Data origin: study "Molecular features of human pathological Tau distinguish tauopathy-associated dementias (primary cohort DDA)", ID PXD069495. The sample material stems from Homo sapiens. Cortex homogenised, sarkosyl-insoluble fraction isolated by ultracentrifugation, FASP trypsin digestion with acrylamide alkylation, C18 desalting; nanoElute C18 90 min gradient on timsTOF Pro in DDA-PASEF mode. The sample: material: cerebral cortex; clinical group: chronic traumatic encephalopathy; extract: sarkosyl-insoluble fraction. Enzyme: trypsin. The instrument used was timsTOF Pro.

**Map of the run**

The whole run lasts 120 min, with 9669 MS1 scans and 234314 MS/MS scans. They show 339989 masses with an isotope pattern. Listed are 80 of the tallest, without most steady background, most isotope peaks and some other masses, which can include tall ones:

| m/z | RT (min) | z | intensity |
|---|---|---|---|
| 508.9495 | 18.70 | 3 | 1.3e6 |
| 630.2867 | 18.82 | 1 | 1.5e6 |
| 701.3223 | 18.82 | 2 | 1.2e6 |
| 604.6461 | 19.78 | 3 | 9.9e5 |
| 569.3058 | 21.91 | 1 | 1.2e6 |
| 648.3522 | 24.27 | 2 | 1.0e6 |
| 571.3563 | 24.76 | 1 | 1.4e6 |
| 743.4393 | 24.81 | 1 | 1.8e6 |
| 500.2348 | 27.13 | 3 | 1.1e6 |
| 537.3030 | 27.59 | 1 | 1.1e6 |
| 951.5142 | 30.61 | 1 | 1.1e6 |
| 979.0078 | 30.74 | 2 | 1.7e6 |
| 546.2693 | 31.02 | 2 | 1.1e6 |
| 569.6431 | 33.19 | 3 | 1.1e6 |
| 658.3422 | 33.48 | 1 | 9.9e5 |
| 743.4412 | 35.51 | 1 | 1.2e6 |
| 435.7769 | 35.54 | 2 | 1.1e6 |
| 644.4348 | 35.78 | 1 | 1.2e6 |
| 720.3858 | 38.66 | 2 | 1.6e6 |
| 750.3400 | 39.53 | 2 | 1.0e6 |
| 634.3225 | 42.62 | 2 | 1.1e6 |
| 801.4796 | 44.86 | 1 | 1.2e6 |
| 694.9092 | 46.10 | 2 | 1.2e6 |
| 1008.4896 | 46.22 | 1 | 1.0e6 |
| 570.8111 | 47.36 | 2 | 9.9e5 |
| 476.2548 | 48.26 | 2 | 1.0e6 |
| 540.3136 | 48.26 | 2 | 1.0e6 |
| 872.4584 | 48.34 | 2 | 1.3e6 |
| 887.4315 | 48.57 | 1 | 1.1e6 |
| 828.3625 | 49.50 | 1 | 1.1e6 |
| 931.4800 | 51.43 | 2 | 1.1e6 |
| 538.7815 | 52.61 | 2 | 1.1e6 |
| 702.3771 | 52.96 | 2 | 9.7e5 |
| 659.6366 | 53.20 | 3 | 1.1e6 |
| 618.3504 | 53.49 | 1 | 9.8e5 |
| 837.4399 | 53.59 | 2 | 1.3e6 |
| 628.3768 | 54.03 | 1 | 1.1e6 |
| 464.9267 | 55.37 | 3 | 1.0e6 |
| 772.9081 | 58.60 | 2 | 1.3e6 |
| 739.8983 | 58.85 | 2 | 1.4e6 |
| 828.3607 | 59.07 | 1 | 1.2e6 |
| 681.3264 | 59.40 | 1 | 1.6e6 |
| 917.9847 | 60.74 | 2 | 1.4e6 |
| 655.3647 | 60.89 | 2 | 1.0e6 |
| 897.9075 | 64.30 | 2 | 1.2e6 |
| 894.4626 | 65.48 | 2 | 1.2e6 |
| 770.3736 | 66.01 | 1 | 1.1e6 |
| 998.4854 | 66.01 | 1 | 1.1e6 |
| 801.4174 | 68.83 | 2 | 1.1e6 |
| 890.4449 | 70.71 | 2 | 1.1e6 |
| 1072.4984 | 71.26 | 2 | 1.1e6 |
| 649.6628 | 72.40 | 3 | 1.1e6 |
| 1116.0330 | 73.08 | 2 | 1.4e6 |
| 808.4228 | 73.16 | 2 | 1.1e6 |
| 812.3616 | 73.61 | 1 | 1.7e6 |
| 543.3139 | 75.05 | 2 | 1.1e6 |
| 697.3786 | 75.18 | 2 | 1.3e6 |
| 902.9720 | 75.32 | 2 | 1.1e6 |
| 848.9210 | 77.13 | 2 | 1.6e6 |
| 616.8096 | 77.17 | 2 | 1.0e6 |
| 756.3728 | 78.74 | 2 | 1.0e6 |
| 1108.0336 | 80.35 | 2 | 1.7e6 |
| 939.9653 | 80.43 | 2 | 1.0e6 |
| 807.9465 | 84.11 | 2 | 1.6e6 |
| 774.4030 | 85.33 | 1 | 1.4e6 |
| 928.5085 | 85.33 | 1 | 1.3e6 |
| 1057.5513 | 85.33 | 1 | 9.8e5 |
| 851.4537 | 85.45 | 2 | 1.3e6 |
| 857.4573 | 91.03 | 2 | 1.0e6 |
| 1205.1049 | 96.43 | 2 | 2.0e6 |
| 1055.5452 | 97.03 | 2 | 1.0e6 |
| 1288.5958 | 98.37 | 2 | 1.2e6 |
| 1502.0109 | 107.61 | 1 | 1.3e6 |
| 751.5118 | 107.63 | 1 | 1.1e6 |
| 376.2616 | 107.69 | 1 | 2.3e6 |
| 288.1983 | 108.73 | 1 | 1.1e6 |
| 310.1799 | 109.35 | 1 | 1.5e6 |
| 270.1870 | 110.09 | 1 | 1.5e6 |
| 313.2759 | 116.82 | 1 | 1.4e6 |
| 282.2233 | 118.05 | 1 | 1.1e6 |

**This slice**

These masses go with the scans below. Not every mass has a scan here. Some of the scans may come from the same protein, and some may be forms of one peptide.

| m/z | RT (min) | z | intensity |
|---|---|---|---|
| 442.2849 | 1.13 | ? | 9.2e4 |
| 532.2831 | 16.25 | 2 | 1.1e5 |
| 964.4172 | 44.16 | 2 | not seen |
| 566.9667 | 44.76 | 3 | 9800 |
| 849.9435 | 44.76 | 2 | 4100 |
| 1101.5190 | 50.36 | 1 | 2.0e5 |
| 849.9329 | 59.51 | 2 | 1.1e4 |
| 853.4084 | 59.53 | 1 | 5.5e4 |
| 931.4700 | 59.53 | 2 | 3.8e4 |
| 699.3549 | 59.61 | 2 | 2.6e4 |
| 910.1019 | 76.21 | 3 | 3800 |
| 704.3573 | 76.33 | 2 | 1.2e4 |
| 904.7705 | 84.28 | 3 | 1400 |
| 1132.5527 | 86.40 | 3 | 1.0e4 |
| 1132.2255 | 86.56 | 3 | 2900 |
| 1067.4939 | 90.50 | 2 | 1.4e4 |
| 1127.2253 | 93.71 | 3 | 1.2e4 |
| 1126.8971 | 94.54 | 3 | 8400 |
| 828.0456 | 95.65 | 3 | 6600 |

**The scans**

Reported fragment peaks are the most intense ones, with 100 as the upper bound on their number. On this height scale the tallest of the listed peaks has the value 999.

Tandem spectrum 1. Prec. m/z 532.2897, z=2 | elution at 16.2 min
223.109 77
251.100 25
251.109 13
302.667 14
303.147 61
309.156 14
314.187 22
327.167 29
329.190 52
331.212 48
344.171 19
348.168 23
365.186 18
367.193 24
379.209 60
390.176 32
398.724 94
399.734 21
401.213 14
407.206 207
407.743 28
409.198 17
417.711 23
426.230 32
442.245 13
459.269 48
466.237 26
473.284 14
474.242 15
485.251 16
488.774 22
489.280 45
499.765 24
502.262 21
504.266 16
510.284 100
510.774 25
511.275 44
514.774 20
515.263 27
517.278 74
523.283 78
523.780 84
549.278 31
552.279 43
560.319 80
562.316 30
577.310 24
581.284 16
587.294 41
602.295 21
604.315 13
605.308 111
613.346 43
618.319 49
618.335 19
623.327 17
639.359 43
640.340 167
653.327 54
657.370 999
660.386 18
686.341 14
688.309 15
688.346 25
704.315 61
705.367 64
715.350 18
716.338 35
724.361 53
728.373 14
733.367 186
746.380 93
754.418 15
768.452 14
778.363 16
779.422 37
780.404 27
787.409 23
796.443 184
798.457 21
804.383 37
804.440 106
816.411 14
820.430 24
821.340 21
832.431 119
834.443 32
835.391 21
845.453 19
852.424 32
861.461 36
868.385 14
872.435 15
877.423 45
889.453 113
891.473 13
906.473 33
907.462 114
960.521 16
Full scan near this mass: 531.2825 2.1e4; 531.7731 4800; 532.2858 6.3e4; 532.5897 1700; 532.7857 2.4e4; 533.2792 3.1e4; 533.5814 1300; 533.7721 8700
Peak annotations: 331.21 y3 +VGR | 459.27 y4 +Q | 560.32 y5 +T | 657.37 y6 +P | 329.19 y6++ | 488.77 y8++ +YR | 251.10 b2 +SY | 407.21 b3 +R | 504.27 b4 +P | 605.31 b5 +T | 733.37 b6 +Q | 367.19 b6++ | 832.43 b7 +V | 889.45 b8 +G | 314.19 y3-NH3 | 442.25 y4-NH3 | 639.36 y6-H2O | 640.34 y6-NH3 | 796.44 y7-NH3 | 398.72 y7-NH3++ | 390.18 b3-NH3 | 587.29 b5-H2O | 715.35 b6-H2O | 716.34 b6-NH3 | 872.44 b8-NH3 | 223.11 a2 | 379.21 a3 | 577.31 a5 | 705.37 a6 | 804.44 a7 | 861.46 a8 | 523.28 precursor-H2O++ | 523.78 precursor-NH3++ | 309.16 internal PTQ-H2O | 327.17 internal PTQ
Hits:
  SYRPTQVGR, 99%

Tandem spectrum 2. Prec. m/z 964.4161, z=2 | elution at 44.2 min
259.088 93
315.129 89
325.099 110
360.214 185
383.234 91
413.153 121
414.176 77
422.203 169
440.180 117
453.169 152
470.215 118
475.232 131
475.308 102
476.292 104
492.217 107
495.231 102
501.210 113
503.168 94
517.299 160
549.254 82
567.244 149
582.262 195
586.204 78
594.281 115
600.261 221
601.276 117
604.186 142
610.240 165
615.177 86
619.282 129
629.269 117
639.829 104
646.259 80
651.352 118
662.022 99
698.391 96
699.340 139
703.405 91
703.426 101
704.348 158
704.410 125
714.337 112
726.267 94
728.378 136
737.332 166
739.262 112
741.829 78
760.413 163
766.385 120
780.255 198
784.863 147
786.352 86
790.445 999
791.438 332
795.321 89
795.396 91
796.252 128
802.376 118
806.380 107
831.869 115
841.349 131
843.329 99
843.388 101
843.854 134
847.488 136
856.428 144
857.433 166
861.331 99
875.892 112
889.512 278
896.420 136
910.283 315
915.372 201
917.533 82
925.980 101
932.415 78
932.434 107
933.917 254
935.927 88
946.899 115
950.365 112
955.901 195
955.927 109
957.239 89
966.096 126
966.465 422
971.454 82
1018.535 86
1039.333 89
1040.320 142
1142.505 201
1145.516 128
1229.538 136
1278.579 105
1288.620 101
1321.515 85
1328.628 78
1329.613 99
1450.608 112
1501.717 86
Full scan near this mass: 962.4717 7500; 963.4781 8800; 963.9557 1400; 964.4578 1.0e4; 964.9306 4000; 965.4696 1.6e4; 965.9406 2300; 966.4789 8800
Peak annotations: 475.31 y4 | 703.41 y6 +LD | 790.45 y7 +S | 889.51 y8 +V | 1018.54 y9 +E | 503.17 b4 | 910.28 b7 +EMM[+15.9949] | 1039.33 b8 +E | 704.35 y12-H2O++ | 932.42 precursor-CH4SO++ | 955.90 precursor-NH3++
Hits:
  DEEEEMM[+15.9949]EVSLDATKR, 50%
  DEEEEM[+15.9949]MEVSLDATKR, 40%
The doubt is over which residue is modified.

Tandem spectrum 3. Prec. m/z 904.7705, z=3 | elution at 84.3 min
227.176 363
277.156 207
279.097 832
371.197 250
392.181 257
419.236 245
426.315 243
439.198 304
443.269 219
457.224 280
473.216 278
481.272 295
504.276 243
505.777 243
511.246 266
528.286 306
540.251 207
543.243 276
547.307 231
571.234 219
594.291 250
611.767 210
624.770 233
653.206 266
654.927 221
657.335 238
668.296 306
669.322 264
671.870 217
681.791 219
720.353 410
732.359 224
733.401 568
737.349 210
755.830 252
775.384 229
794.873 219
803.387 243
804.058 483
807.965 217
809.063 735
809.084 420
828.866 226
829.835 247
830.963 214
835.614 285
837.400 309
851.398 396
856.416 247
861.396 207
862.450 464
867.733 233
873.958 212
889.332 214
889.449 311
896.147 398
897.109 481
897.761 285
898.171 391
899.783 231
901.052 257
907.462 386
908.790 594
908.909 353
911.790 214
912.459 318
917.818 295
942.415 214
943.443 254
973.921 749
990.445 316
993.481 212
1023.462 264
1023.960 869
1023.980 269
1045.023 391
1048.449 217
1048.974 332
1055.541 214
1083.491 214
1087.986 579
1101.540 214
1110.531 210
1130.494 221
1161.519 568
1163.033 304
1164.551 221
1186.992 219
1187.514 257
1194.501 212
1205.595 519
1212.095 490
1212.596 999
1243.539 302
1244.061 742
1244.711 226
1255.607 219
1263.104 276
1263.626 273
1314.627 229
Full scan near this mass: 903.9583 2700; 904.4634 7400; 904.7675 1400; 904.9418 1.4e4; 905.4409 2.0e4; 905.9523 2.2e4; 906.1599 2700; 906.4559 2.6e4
Peak annotations: 547.31 y5 | 733.40 y7 +VS | 862.45 y8 +E | 993.48 y9 +M | 1048.45 y18++ | 1186.99 y20++ +NY | 1243.54 y21++ +L | 227.18 b2 +LI | 794.87 b13++ | 990.45 b16++ +MME | 1083.49 b18++ +VS | 1055.54 b9-NH3 | 528.29 b9-NH3++ | 657.34 b11-NH3++ | 851.40 b14-H2O++
Hits:
  LILNYSPRDEEEEMMEVSLDATK, 90%

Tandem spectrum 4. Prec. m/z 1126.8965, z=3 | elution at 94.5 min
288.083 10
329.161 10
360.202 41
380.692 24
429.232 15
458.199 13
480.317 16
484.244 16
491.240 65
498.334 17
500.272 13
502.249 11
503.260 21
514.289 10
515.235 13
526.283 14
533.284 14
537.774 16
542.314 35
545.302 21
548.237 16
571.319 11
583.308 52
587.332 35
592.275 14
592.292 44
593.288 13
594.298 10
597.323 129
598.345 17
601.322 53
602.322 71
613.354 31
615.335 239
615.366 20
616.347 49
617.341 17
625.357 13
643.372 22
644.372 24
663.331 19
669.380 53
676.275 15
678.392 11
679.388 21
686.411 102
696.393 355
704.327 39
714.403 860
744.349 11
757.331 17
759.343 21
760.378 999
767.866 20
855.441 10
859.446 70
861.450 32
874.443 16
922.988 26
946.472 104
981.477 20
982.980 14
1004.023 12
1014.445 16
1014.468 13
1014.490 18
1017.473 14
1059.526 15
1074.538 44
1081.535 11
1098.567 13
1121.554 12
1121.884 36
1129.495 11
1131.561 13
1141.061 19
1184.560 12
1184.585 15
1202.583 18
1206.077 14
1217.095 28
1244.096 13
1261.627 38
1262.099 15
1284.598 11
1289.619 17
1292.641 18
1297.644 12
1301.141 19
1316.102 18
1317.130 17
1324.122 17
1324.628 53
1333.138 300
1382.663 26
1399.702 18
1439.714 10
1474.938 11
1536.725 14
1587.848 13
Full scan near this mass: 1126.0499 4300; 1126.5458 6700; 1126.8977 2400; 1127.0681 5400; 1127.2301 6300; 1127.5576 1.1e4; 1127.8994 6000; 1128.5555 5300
Peak annotations: 360.20 y3 +NAR | 491.24 y4 +M | 592.29 y5 +T | 663.33 y6 +A | 760.38 y7 +P | 380.69 y7++ | 859.45 y8 +V | 946.47 y9 +S | 1074.54 y10 +Q | 537.77 y10++ | 1202.58 y11 +Q | 1289.62 y12 +S | 767.87 y14++ +MN | 981.48 y19++ | 1059.53 y21++ +GV | 1141.06 y22++ +Y | 1284.60 y25++ +GTE | 1333.14 y26++ +P | 1382.66 y27++ +V | 502.25 b5 | 615.34 b6 +L | 714.40 b7 +V | 1098.57 b11 | 1261.63 b12 +Y | 1587.85 b16 | 1184.59 y11-H2O | 593.29 y11-NH3++ | 759.34 y14-NH3++ | 1324.12 y26-H2O++ | 1324.63 y26-NH3++ | 484.24 b5-H2O | 597.32 b6-H2O | 696.39 b7-H2O | 1399.70 b14-H2O | 686.41 a7 | 429.23 internal TDLV | 458.20 internal NSQQ | 548.24 internal PGTEY
Hits:
  ATLTDLVPGTEYGVGISAVMNSQQSVPATMNAR, 99%

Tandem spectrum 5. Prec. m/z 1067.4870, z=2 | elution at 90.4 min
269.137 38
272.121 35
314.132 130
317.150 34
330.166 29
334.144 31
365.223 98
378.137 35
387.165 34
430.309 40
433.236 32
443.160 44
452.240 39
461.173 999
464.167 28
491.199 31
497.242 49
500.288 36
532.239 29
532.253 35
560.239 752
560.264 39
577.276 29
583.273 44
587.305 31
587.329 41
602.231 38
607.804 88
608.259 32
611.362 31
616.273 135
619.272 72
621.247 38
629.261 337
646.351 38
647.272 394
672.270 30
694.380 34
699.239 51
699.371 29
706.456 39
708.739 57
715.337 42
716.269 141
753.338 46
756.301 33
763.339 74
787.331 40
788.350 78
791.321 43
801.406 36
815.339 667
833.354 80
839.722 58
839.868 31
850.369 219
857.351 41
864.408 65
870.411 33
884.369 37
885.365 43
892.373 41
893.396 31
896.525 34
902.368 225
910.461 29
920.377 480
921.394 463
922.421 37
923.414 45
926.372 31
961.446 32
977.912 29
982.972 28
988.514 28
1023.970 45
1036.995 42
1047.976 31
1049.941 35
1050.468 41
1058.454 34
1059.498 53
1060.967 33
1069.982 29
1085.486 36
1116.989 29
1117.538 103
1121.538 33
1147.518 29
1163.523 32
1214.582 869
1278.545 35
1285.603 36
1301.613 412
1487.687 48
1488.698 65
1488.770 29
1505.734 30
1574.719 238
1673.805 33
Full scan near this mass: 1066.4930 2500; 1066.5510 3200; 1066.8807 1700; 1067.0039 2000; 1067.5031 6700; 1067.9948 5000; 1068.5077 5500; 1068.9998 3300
Peak annotations: 616.27 y4 | 763.34 y5 +F | 850.37 y6 +S | 921.39 y7 +A | 1117.54 y9 +PV | 1214.58 y10 +P | 607.80 y10++ | 1301.61 y11 +S | 1487.69 y12 +W | 1574.72 y13 +S | 1673.81 y14 +V | 461.17 b4 | 560.24 b5 +V | 647.27 b6 +S | 833.35 b7 +W | 920.38 b8 +S | 443.16 b4-H2O | 629.26 b6-H2O | 815.34 b7-H2O | 902.37 b8-H2O | 619.27 a6 | 1488.70 y12 13C
Hits:
  [+27.9949]-DSVMVSWSPPVASFDYYR, 85%

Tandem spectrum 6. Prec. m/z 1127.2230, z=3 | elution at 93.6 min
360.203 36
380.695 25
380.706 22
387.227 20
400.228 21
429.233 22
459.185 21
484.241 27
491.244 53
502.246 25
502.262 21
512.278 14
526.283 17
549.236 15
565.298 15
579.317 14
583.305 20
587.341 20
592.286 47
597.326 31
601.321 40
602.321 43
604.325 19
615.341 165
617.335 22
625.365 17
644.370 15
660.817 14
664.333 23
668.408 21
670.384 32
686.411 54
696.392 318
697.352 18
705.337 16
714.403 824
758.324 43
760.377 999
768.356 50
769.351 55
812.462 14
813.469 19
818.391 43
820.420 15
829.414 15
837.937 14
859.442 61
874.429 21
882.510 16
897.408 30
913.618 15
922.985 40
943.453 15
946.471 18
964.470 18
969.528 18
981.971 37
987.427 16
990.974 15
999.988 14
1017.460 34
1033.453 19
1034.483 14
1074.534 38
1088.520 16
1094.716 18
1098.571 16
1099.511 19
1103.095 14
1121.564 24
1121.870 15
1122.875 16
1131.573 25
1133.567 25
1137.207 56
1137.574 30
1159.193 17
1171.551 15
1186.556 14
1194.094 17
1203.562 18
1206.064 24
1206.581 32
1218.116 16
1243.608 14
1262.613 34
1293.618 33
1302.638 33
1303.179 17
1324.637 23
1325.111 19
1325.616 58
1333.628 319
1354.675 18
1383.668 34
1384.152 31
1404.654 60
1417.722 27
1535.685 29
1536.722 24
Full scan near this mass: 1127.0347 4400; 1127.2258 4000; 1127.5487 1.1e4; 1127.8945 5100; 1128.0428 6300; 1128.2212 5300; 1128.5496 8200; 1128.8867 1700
Relative to scan 4, this peptide measures about 0.98 Da heavier. Shared peaks include that scan's y3, y4, y5, y7, y7++, y8, y9 and y10. Moved by the same mass, divided by the ion's charge: that scan's y11 to 1203.56, y14++ to 768.36, y19++ to 981.97, y26++ to 1333.63.
Peak annotations: 360.20 y3 +NAR | 491.24 y4 +M | 592.29 y5 +T | 760.38 y7 +PA | 380.70 y7++ | 859.44 y8 +V | 946.47 y9 +S | 1074.53 y10 +Q | 1203.56 y11 +Q[+0.9840] | 1404.65 y13 +NS | 1535.69 y14 +M | 768.36 y14++ | 981.97 y19++ | 1206.06 y23++ | 1333.63 y26++ +PGT | 387.23 b4 | 502.25 b5 +D | 615.34 b6 +L | 714.40 b7 +V | 969.53 b10 +PGT | 1098.57 b11 +E | 1417.72 b14 +YGV | 1186.56 y11-NH3 | 1324.64 y26-H2O++ | 1325.11 y26-NH3++ | 484.24 b5-H2O | 597.33 b6-H2O | 696.39 b7-H2O | 1243.61 b12-H2O | 587.34 a6 | 686.41 a7 | 1121.56 precursor-NH3+++ | 429.23 internal TDLV | 459.19 internal NSQ[+0.9840]Q | 1325.62 y26-NH3++ 13C
Hits:
  ATLTDLVPGTEYGVGISAVMNSQ[+0.9840]QSVPATMNAR, 65%
  ATLTDLVPGTEYGVGISAVMN[+0.9840]SQQSVPATMNAR, 30%
  ATLTDLVPGTEYGVGISAVMNSQQ[+0.9840]SVPATMNAR, 5%
The doubt is over which residue is modified.

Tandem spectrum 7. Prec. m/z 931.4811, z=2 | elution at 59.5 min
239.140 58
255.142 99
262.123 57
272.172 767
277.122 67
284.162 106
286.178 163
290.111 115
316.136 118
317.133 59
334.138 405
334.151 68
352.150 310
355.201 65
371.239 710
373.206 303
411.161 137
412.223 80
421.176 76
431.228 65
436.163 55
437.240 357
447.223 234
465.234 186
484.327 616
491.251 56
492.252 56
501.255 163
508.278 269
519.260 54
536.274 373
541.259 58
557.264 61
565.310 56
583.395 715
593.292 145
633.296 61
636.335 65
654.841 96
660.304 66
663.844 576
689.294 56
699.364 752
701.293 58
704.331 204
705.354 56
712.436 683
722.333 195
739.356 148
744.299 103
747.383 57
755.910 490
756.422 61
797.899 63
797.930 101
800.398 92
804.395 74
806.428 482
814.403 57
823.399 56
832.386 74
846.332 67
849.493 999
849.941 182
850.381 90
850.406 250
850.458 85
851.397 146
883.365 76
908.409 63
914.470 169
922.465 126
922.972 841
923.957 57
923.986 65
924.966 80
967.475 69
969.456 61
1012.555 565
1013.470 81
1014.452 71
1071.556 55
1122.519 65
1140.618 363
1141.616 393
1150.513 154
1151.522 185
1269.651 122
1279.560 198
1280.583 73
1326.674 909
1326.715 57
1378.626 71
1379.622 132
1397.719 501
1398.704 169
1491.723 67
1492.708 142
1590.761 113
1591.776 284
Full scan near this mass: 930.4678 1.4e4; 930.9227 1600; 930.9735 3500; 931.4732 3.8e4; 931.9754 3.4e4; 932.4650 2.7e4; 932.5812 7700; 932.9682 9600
Peak annotations: 272.17 y2 +PR | 371.24 y3 +V | 484.33 y4 +L | 583.40 y5 +V | 712.44 y6 +E | 849.49 y7 +H | 1012.56 y8 +Y | 1140.62 y9 +Q | 1269.65 y10 +E | 1326.67 y11 +G | 663.84 y11++ | 1397.72 y12 +A | 699.36 y12++ | 755.91 y13++ +L | 806.43 y14++ +T | 849.94 y15++ +S | 352.15 b3 +YST | 465.23 b4 +L | 536.27 b5 +A | 593.29 b6 +G | 722.33 b7 +E | 850.41 b8 +Q | 1013.47 b9 +Y | 1150.51 b10 +H | 1279.56 b11 +E | 1378.63 b12 +V | 1491.72 b13 +L | 1590.76 b14 +V | 255.14 y2-NH3 | 654.84 y11-H2O++ | 747.38 y13-NH3++ | 334.14 b3-H2O | 447.22 b4-H2O | 704.33 b7-H2O | 832.39 b8-H2O | 437.24 a4 | 508.28 a5 | 1122.52 a10 | 922.47 precursor-H2O++ | 922.97 precursor-NH3++ | 286.18 internal TLA | 373.21 internal STLA | 1141.62 y9 13C | 1151.52 b10 13C
Hits:
  YSTLAGEQYHEVLVPR, 99%

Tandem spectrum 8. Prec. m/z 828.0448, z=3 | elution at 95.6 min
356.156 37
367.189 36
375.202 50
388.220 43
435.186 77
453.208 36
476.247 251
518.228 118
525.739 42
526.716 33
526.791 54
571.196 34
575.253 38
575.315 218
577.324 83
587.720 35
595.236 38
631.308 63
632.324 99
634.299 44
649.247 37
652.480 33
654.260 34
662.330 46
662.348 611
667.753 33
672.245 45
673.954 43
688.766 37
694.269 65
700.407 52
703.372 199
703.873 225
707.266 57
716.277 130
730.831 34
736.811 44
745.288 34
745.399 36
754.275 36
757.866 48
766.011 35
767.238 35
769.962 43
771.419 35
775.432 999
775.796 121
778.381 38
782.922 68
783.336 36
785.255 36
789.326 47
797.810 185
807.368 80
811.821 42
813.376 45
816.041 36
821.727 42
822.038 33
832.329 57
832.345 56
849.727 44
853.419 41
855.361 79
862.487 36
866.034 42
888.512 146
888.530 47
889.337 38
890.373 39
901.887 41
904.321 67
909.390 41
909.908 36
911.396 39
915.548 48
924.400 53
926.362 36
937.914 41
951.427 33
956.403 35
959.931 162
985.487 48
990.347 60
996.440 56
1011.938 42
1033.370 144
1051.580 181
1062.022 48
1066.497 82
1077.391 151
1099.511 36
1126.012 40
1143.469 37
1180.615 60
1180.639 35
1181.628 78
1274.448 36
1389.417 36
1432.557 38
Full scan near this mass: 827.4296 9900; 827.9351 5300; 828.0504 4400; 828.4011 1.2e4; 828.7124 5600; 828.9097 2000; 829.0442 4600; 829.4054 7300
Peak annotations: 375.20 y3 +AER | 476.25 y4 +T | 575.32 y5 +V | 662.35 y6 +S | 775.43 y7 +I | 388.22 y7++ | 888.51 y8 +I | 1051.58 y9 +Y | 1180.62 y10 +E | 703.37 y13++ +PGA | 1077.39 b9 | 435.19 b4-H2O | 822.04 precursor-H2O+++ | 518.23 internal PGAEY | 631.31 internal PGAEYI | 703.87 y13++ 13C | 1181.63 y10 13C
Hits:
  TSYTLTDLEPGAEYIISVTAER, carrying an iron(III) ion in place of three protons (+52.911 Da) at an undetermined site, 40%

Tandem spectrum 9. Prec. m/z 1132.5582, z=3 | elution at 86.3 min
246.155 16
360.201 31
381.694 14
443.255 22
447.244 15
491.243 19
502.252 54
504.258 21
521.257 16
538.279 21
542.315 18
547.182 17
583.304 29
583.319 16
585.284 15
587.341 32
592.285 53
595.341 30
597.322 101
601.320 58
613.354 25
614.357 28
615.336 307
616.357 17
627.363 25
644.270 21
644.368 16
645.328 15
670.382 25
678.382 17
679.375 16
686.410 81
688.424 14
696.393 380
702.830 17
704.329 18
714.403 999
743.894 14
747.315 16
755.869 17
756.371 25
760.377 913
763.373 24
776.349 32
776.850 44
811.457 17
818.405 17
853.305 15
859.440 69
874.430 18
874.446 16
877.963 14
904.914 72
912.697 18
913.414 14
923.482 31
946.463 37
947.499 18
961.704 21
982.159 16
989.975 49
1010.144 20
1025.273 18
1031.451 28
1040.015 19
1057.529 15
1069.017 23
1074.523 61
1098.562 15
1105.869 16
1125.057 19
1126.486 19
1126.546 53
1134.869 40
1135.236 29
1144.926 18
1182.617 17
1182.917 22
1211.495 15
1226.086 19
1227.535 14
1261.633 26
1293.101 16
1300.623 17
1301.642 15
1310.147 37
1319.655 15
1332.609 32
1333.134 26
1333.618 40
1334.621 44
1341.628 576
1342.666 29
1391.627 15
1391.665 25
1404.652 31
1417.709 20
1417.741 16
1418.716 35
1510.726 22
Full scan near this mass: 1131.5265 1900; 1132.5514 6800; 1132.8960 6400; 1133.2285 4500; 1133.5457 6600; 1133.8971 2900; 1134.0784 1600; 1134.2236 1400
Against scan 4, this peptide measures about 16.99 Da heavier. Shared peaks include scan 4's b12, y3, y4, y5, y7, y8, y9 and y10. Moved by the same mass, divided by the ion's charge: scan 4's y14++ to 776.35, y19++ to 989.98, y25++ to 1293.10, y26++ to 1341.63.
Peak annotations: 246.16 y2 +AR | 360.20 y3 +N | 491.24 y4 +M | 592.29 y5 +T | 760.38 y7 +PA | 859.44 y8 +V | 946.46 y9 +S | 1074.52 y10 +Q | 645.33 y12++ +SQ | 1404.65 y13 +N[+0.9840] | 702.83 y13++ | 776.35 y14++ +M[+15.9949] | 904.91 y17++ +SAV | 989.98 y19++ +GI | 1293.10 y25++ | 1341.63 y26++ +P | 502.25 b5 | 615.34 b6 +L | 714.40 b7 +V | 811.46 b8 +P | 1098.56 b11 +GTE | 1261.63 b12 +Y | 1417.71 b14 +GV | 1057.53 y10-NH3 | 1332.61 y26-H2O++ | 1333.13 y26-NH3++ | 597.32 b6-H2O | 696.39 b7-H2O | 1300.62 b13-H2O | 587.34 a6 | 686.41 a7 | 1126.55 precursor-H2O+++ | 776.85 y14++ 13C
Hits:
  ATLTDLVPGTEYGVGISAVM[+15.9949]N[+0.9840]SQQSVPATMNAR, 80%
  ATLTDLVPGTEYGVGISAVM[+15.9949]NSQ[+0.9840]QSVPATMNAR, 15%
The doubt is over which residue is modified.

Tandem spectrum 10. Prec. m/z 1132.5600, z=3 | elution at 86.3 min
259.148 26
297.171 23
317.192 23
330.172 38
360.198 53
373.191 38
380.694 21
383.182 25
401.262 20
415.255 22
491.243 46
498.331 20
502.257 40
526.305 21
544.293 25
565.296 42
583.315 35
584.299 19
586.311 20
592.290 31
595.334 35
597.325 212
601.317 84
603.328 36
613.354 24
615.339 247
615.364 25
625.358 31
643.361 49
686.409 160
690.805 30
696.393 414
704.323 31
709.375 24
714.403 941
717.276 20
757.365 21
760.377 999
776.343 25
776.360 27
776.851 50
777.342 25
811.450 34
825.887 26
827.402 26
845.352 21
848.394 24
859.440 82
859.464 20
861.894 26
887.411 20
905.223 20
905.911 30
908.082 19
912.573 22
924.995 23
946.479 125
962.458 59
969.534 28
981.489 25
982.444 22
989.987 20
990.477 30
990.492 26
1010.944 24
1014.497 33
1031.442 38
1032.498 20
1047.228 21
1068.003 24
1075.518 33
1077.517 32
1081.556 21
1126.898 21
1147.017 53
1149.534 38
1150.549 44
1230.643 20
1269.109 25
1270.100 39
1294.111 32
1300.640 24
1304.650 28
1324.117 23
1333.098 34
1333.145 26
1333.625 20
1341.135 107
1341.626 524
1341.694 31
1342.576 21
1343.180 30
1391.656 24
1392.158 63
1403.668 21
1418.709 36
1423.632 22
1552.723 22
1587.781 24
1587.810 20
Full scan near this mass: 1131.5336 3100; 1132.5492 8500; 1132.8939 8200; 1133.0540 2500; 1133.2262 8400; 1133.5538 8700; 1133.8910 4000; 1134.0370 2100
Relative to scan 4, the neutral mass is about 16.99 Da heavier. Recurring here: scan 4's b7, y3, y4, y5, y7, y7++, y8 and y9. Shifted by that mass, divided by the ion's charge: that scan's y19++ to 989.99, y21++ to 1068.00, y22++ to 1149.53, y26++ to 1341.63.
Peak annotations: 360.20 y3 +NAR | 491.24 y4 +M | 592.29 y5 +T | 760.38 y7 +PA | 380.69 y7++ | 859.44 y8 +V | 946.48 y9 +S | 1075.52 y10 +Q[+0.9840] | 776.34 y14++ | 825.89 y15++ +V | 989.99 y19++ | 1068.00 y21++ +GV | 1149.53 y22++ +Y | 1341.63 y26++ | 502.26 b5 | 615.34 b6 +L | 714.40 b7 +V | 811.45 b8 +P | 969.53 b10 +GT | 1587.81 b16 | 1333.10 y26-NH3++ | 597.33 b6-H2O | 696.39 b7-H2O | 1300.64 b13-H2O | 686.41 a7 | 1126.90 precursor-NH3+++ | 990.49 y19++ 13C
Hits:
  ATLTDLVPGTEYGVGISAVM[+15.9949]NSQQ[+0.9840]SVPATMNAR, 75%
  ATLTDLVPGTEYGVGISAVM[+15.9949]N[+0.9840]SQQSVPATMNAR, 15%
The doubt is over which residue is modified.

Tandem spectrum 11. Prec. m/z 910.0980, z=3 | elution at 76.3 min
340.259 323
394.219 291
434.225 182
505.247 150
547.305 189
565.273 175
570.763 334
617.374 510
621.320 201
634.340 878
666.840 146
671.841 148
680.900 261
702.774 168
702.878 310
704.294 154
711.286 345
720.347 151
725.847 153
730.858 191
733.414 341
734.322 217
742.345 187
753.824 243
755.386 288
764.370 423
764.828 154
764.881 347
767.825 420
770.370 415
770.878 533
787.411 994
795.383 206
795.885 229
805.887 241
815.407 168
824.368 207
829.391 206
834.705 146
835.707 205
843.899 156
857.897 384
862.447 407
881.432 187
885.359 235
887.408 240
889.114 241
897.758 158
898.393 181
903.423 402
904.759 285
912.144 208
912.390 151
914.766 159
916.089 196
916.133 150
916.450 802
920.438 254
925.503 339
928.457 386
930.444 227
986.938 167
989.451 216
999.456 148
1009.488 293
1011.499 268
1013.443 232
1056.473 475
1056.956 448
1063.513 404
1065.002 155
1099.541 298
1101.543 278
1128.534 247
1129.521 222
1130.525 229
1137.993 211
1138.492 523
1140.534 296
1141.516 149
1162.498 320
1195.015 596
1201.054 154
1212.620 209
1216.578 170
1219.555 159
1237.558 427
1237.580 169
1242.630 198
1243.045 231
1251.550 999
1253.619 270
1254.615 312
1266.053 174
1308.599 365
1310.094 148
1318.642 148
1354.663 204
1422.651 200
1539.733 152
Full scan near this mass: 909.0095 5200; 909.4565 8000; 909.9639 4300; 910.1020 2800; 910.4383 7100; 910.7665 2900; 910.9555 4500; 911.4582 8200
Relative to scan 3, the neutral mass is about 15.98 Da heavier. Shared peaks include that scan's y5, y7 and y8. Shifted by that mass, divided by the ion's charge: scan 3's y21++ to 1251.55.
Peak annotations: 434.23 y4 | 547.31 y5 +L | 634.34 y6 +S | 733.41 y7 +V | 862.45 y8 +E | 1009.49 y9 +M[+15.9949] | 505.25 y9++ | 1140.53 y10 +M | 570.76 y10++ | 1056.47 y18++ | 1137.99 y19++ +Y | 1195.02 y20++ +N | 1251.55 y21++ +L | 834.71 y21+++ | 340.26 b3 +LIL | 617.37 b5 +NY | 1219.56 y21-CH4SO++ | 1243.05 y21-NH3++ | 989.45 b16-H2O++ | 1138.49 y19++ 13C
Hits:
  LILNYSPRDEEEEMM[+15.9949]EVSLDATK, 95%

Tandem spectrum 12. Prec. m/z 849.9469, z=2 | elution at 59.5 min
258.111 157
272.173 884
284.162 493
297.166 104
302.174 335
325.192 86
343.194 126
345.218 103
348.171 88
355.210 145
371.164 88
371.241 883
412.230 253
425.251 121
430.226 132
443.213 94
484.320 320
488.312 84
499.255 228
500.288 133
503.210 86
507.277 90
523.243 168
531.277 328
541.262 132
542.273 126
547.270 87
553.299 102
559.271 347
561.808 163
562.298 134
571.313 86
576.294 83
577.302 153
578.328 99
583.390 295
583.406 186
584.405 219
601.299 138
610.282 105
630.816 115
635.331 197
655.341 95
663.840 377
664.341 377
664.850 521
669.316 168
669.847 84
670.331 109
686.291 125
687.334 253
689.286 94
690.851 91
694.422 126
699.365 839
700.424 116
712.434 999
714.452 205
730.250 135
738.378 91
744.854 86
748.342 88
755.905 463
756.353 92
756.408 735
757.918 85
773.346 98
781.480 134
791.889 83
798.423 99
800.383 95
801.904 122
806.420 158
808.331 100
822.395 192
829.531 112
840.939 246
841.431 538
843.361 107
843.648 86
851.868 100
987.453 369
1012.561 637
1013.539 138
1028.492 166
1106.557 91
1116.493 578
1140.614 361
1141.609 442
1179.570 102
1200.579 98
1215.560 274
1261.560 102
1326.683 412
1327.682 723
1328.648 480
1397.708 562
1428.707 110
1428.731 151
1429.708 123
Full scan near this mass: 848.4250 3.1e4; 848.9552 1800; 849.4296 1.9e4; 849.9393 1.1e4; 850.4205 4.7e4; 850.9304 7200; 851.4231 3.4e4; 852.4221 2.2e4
Compared with scan 7, the neutral mass is about 163.07 Da lighter. The two peak together, so the shorter may have broken off the longer in the ion source. The peaks in common include scan 7's y8, y9, y11, y11++, y12, y12++, y13++ and y14++. Shifted by that mass: that scan's b4 to 302.17 (b3 here), b6 to 430.23 (b5 here), b7 to 559.27 (b6 here), b8 to 687.33 (b7 here), b10 to 987.45 (b9 here).
Peak annotations: 272.17 y2 +PR | 371.24 y3 +V | 484.32 y4 +L | 583.39 y5 +V | 712.43 y6 +E | 425.25 y7++ +H | 1012.56 y8 +Y | 1140.61 y9 +Q | 635.33 y10++ +E | 1326.68 y11 +G | 663.84 y11++ | 1397.71 y12 +A | 699.37 y12++ | 755.91 y13++ +L | 806.42 y14++ +T | 302.17 b3 +STL | 430.23 b5 +AG | 559.27 b6 +E | 687.33 b7 +Q | 987.45 b9 +YH | 1116.49 b10 +E | 1215.56 b11 +V | 1328.65 b12 +L | 694.42 y6-H2O | 561.81 y9-H2O++ | 562.30 y9-NH3++ | 655.34 y11-NH3++ | 690.85 y12-NH3++ | 284.16 b3-H2O | 541.26 b6-H2O | 669.32 b7-H2O | 531.28 a6 | 840.94 precursor-H2O++ | 841.43 precursor-NH3++ | 664.34 y11++ 13C | 756.41 y13++ 13C | 1141.61 y9 13C
Hits:
  STLAGEQYHEVLVPR, 99%

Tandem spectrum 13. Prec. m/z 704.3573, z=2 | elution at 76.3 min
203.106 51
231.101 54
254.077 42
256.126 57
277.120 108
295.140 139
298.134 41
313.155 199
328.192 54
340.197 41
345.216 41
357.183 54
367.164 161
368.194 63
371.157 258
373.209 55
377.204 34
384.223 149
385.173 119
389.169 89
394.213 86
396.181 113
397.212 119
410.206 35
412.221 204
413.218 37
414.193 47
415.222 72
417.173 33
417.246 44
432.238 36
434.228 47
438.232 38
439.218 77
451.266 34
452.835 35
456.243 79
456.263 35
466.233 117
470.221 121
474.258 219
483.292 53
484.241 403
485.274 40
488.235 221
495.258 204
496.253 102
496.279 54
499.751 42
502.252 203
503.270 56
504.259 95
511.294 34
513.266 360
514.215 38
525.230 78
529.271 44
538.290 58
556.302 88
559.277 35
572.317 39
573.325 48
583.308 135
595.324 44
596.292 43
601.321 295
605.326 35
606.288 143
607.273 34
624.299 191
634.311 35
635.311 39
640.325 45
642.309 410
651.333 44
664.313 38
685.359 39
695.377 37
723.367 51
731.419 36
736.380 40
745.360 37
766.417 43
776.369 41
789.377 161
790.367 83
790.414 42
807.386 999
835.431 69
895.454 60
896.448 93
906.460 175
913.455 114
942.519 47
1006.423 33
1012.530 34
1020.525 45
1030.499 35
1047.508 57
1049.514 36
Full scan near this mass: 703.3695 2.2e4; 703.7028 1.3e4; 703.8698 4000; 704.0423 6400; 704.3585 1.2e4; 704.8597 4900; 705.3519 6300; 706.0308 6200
Peak annotations: 396.18 y3 +TEF | 596.29 y5 +TV | 807.39 y7 +PN | 906.46 y8 +V | 502.25 b5 | 601.32 b6 +V | 913.46 b9 +PNT | 1012.53 b10 +V | 277.12 y2-H2O | 789.38 y7-H2O | 790.37 y7-NH3 | 298.13 b3-H2O | 385.17 b4-H2O | 484.24 b5-H2O | 583.31 b6-H2O | 895.45 b9-H2O | 896.45 b9-NH3 | 474.26 a5 | 573.33 a6 | 373.21 internal SSVV | 389.17 internal DSSV | 412.22 internal VPNT | 513.27 internal PNTVT | 642.31 internal PNTVTE
Hits:
  LDSSVVPNTVTEF, 90%

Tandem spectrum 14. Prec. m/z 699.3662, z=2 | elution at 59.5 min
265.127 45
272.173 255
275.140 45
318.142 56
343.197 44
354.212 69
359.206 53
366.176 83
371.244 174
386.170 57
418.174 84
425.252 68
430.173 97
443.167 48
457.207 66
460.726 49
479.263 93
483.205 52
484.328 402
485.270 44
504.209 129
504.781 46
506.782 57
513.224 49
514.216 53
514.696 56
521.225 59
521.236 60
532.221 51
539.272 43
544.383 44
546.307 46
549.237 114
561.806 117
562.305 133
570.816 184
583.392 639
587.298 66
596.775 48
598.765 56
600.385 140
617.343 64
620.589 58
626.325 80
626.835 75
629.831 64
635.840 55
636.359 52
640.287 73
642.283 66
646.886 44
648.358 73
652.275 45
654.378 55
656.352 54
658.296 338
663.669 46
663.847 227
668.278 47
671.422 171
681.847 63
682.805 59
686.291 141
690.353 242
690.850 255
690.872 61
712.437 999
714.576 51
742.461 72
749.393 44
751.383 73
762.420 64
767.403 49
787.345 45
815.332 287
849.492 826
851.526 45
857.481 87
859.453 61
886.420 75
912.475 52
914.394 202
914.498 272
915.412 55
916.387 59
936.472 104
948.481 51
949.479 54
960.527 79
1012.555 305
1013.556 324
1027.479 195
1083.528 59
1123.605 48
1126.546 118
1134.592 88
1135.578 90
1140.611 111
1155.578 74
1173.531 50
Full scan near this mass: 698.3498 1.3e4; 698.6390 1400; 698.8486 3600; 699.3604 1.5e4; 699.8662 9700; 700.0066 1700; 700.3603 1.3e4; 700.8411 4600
Compared with scan 12, the neutral mass is about 301.16 Da lighter. The peaks in common include that scan's y3, y4, y5, y6, y7++, y8, y9 and y11++. Moved by the same mass: scan 12's b7 to 386.17 (b4 here), b9 to 686.29 (b6 here), b10 to 815.33 (b7 here), b11 to 914.39 (b8 here), b12 to 1027.48 (b9 here).
Peak annotations: 272.17 y2 +PR | 371.24 y3 +V | 484.33 y4 +L | 583.39 y5 +V | 712.44 y6 +E | 849.49 y7 +H | 425.25 y7++ | 1012.56 y8 +Y | 506.78 y8++ | 1140.61 y9 +Q | 570.82 y9++ | 663.85 y11++ +GE | 386.17 b4 | 549.24 b5 +Y | 686.29 b6 +H | 815.33 b7 +E | 914.39 b8 +V | 1027.48 b9 +L | 1126.55 b10 +V | 354.21 y3-NH3 | 1123.61 y9-NH3 | 561.81 y9-H2O++ | 562.31 y9-NH3++ | 626.33 y10-H2O++ | 668.28 b6-H2O | 521.24 a5 | 658.30 a6 | 690.35 precursor-H2O++ | 690.85 precursor-NH3++ | 366.18 internal HEV | 430.17 internal YHE | 479.26 internal HEVL | 1013.56 y8 13C
Hits:
  AGEQYHEVLVPR, 99%

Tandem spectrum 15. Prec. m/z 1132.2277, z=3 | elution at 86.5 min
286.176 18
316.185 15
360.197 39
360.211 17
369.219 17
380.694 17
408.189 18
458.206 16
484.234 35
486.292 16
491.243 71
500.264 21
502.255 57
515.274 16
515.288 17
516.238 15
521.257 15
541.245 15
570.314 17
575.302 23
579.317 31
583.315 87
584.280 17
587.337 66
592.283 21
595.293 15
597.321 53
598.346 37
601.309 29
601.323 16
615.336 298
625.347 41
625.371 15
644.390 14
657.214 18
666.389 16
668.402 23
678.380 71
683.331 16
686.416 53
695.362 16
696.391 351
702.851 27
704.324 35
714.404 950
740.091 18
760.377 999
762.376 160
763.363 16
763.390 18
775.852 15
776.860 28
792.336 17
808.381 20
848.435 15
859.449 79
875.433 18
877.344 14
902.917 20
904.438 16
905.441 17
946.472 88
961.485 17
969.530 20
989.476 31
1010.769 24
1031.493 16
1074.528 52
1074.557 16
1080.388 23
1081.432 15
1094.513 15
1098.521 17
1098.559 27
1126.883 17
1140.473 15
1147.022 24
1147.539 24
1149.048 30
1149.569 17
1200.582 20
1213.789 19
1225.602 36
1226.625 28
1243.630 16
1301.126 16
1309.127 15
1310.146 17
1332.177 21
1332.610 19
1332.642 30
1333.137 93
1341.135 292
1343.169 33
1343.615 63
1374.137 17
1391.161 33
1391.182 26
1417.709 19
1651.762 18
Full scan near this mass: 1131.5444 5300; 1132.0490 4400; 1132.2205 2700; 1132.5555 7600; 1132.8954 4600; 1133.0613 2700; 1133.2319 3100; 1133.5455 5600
Compared with scan 4, this peptide measures about 15.99 Da heavier. Recurring here: scan 4's y3, y4, y5, y7, y7++, y8, y9 and y10. Moved by the same mass, divided by the ion's charge: that scan's y14++ to 775.85, y19++ to 989.48, y22++ to 1149.05, y26++ to 1341.14.
Peak annotations: 360.20 y3 +NAR | 491.24 y4 +M | 592.28 y5 +T | 760.38 y7 +PA | 380.69 y7++ | 859.45 y8 +V | 946.47 y9 +S | 1074.53 y10 +Q | 775.85 y14++ | 904.44 y17++ +SAV | 989.48 y19++ +GI | 1149.05 y22++ +YGV | 1341.14 y26++ | 286.18 b3 +ATL | 502.26 b5 +TD | 615.34 b6 +L | 714.40 b7 +V | 969.53 b10 +PGT | 1098.56 b11 +E | 1417.71 b14 +YGV | 1309.13 y26-CH4SO++ | 1332.61 y26-NH3++ | 369.22 b4-H2O | 484.23 b5-H2O | 597.32 b6-H2O | 696.39 b7-H2O | 1243.63 b12-H2O | 587.34 a6 | 316.19 internal TLT
Hits:
  ATLTDLVPGTEYGVGISAVM[+15.9949]NSQQSVPATMNAR, 99%

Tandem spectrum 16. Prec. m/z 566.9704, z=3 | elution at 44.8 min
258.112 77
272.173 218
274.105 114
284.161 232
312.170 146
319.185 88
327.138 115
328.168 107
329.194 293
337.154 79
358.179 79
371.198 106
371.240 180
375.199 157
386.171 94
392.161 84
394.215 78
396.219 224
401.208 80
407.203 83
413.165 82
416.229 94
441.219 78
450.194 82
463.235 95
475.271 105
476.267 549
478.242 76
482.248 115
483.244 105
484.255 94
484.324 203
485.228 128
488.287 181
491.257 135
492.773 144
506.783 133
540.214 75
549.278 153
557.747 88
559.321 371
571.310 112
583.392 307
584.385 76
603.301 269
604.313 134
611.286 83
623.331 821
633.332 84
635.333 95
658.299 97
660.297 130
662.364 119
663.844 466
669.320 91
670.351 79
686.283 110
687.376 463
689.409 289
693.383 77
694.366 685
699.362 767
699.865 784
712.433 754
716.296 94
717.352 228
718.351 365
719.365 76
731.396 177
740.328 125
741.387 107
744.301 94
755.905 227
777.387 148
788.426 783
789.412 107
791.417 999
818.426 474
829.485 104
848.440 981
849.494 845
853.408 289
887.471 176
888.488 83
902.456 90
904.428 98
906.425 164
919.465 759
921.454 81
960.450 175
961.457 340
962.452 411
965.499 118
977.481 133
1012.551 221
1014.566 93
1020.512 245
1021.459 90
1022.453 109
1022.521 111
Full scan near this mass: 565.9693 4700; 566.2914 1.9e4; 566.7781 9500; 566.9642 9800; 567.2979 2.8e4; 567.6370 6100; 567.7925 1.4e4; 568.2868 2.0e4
The same neutral mass as scan 12, at another charge, but 15 min earlier. The peaks in common include scan 12's y4, y5, y6, y8, y10++, y11++, y12++ and y13++.
Peak annotations: 272.17 y2 +PR | 371.24 y3 +V | 484.32 y4 +L | 583.39 y5 +V | 712.43 y6 +E | 849.49 y7 +H | 1012.55 y8 +Y | 506.78 y8++ | 635.33 y10++ +EQ | 663.84 y11++ +G | 699.36 y12++ +A | 755.91 y13++ +L | 284.16 b3-H2O | 669.32 b7-H2O | 485.23 b9-H2O++ | 699.87 y12++ 13C
Hits:
  STLAGEQYHEVLVPR, 99%

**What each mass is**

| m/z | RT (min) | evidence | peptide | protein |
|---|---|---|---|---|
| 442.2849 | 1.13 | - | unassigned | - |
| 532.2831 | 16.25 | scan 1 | SYRPTQVGR | TNR |
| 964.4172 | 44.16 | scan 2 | DEEEEMM[+15.9949]EVSLDATKR (site uncertain) | TNR |
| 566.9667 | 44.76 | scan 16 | STLAGEQYHEVLVPR | TNR |
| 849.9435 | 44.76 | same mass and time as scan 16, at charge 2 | STLAGEQYHEVLVPR | TNR |
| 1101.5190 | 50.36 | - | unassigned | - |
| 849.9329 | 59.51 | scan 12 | STLAGEQYHEVLVPR | TNR |
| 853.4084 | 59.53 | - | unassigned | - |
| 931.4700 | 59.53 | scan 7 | YSTLAGEQYHEVLVPR | TNR |
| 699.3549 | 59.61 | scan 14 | AGEQYHEVLVPR | TNR |
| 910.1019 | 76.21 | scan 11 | LILNYSPRDEEEEMM[+15.9949]EVSLDATK | TNR |
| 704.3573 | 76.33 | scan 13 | LDSSVVPNTVTEF | TNR |
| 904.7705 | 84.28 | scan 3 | LILNYSPRDEEEEMMEVSLDATK | TNR |
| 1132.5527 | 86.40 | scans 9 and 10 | ATLTDLVPGTEYGVGISAVM[+15.9949]N[+0.9840]SQQSVPATMNAR (site uncertain) | TNR |
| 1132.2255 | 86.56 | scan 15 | ATLTDLVPGTEYGVGISAVM[+15.9949]NSQQSVPATMNAR | TNR |
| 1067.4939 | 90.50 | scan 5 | [+27.9949]-DSVMVSWSPPVASFDYYR | TNR |
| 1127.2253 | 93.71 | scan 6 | ATLTDLVPGTEYGVGISAVMNSQ[+0.9840]QSVPATMNAR (site uncertain) | TNR |
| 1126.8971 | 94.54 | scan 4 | ATLTDLVPGTEYGVGISAVMNSQQSVPATMNAR | TNR |
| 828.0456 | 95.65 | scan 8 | TSYTLTDLEPGAEYIISVTAER, carrying an iron(III) ion in place of three protons (+52.911 Da) at an undetermined site (only a guess) | TNR, if the peptide is right |

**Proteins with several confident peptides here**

- Scans 1, 2, 3, 4, 5, 6, 7, 9, 10, 11, 12, 13, 14, 15 and 16: 9 peptides of Tenascin-R (TNR, Q92752). These scans cover residues 628-643, 651-683, 804-827, 878-895 and 897-918 of its 1358 residues. Scan 8 may belong here too.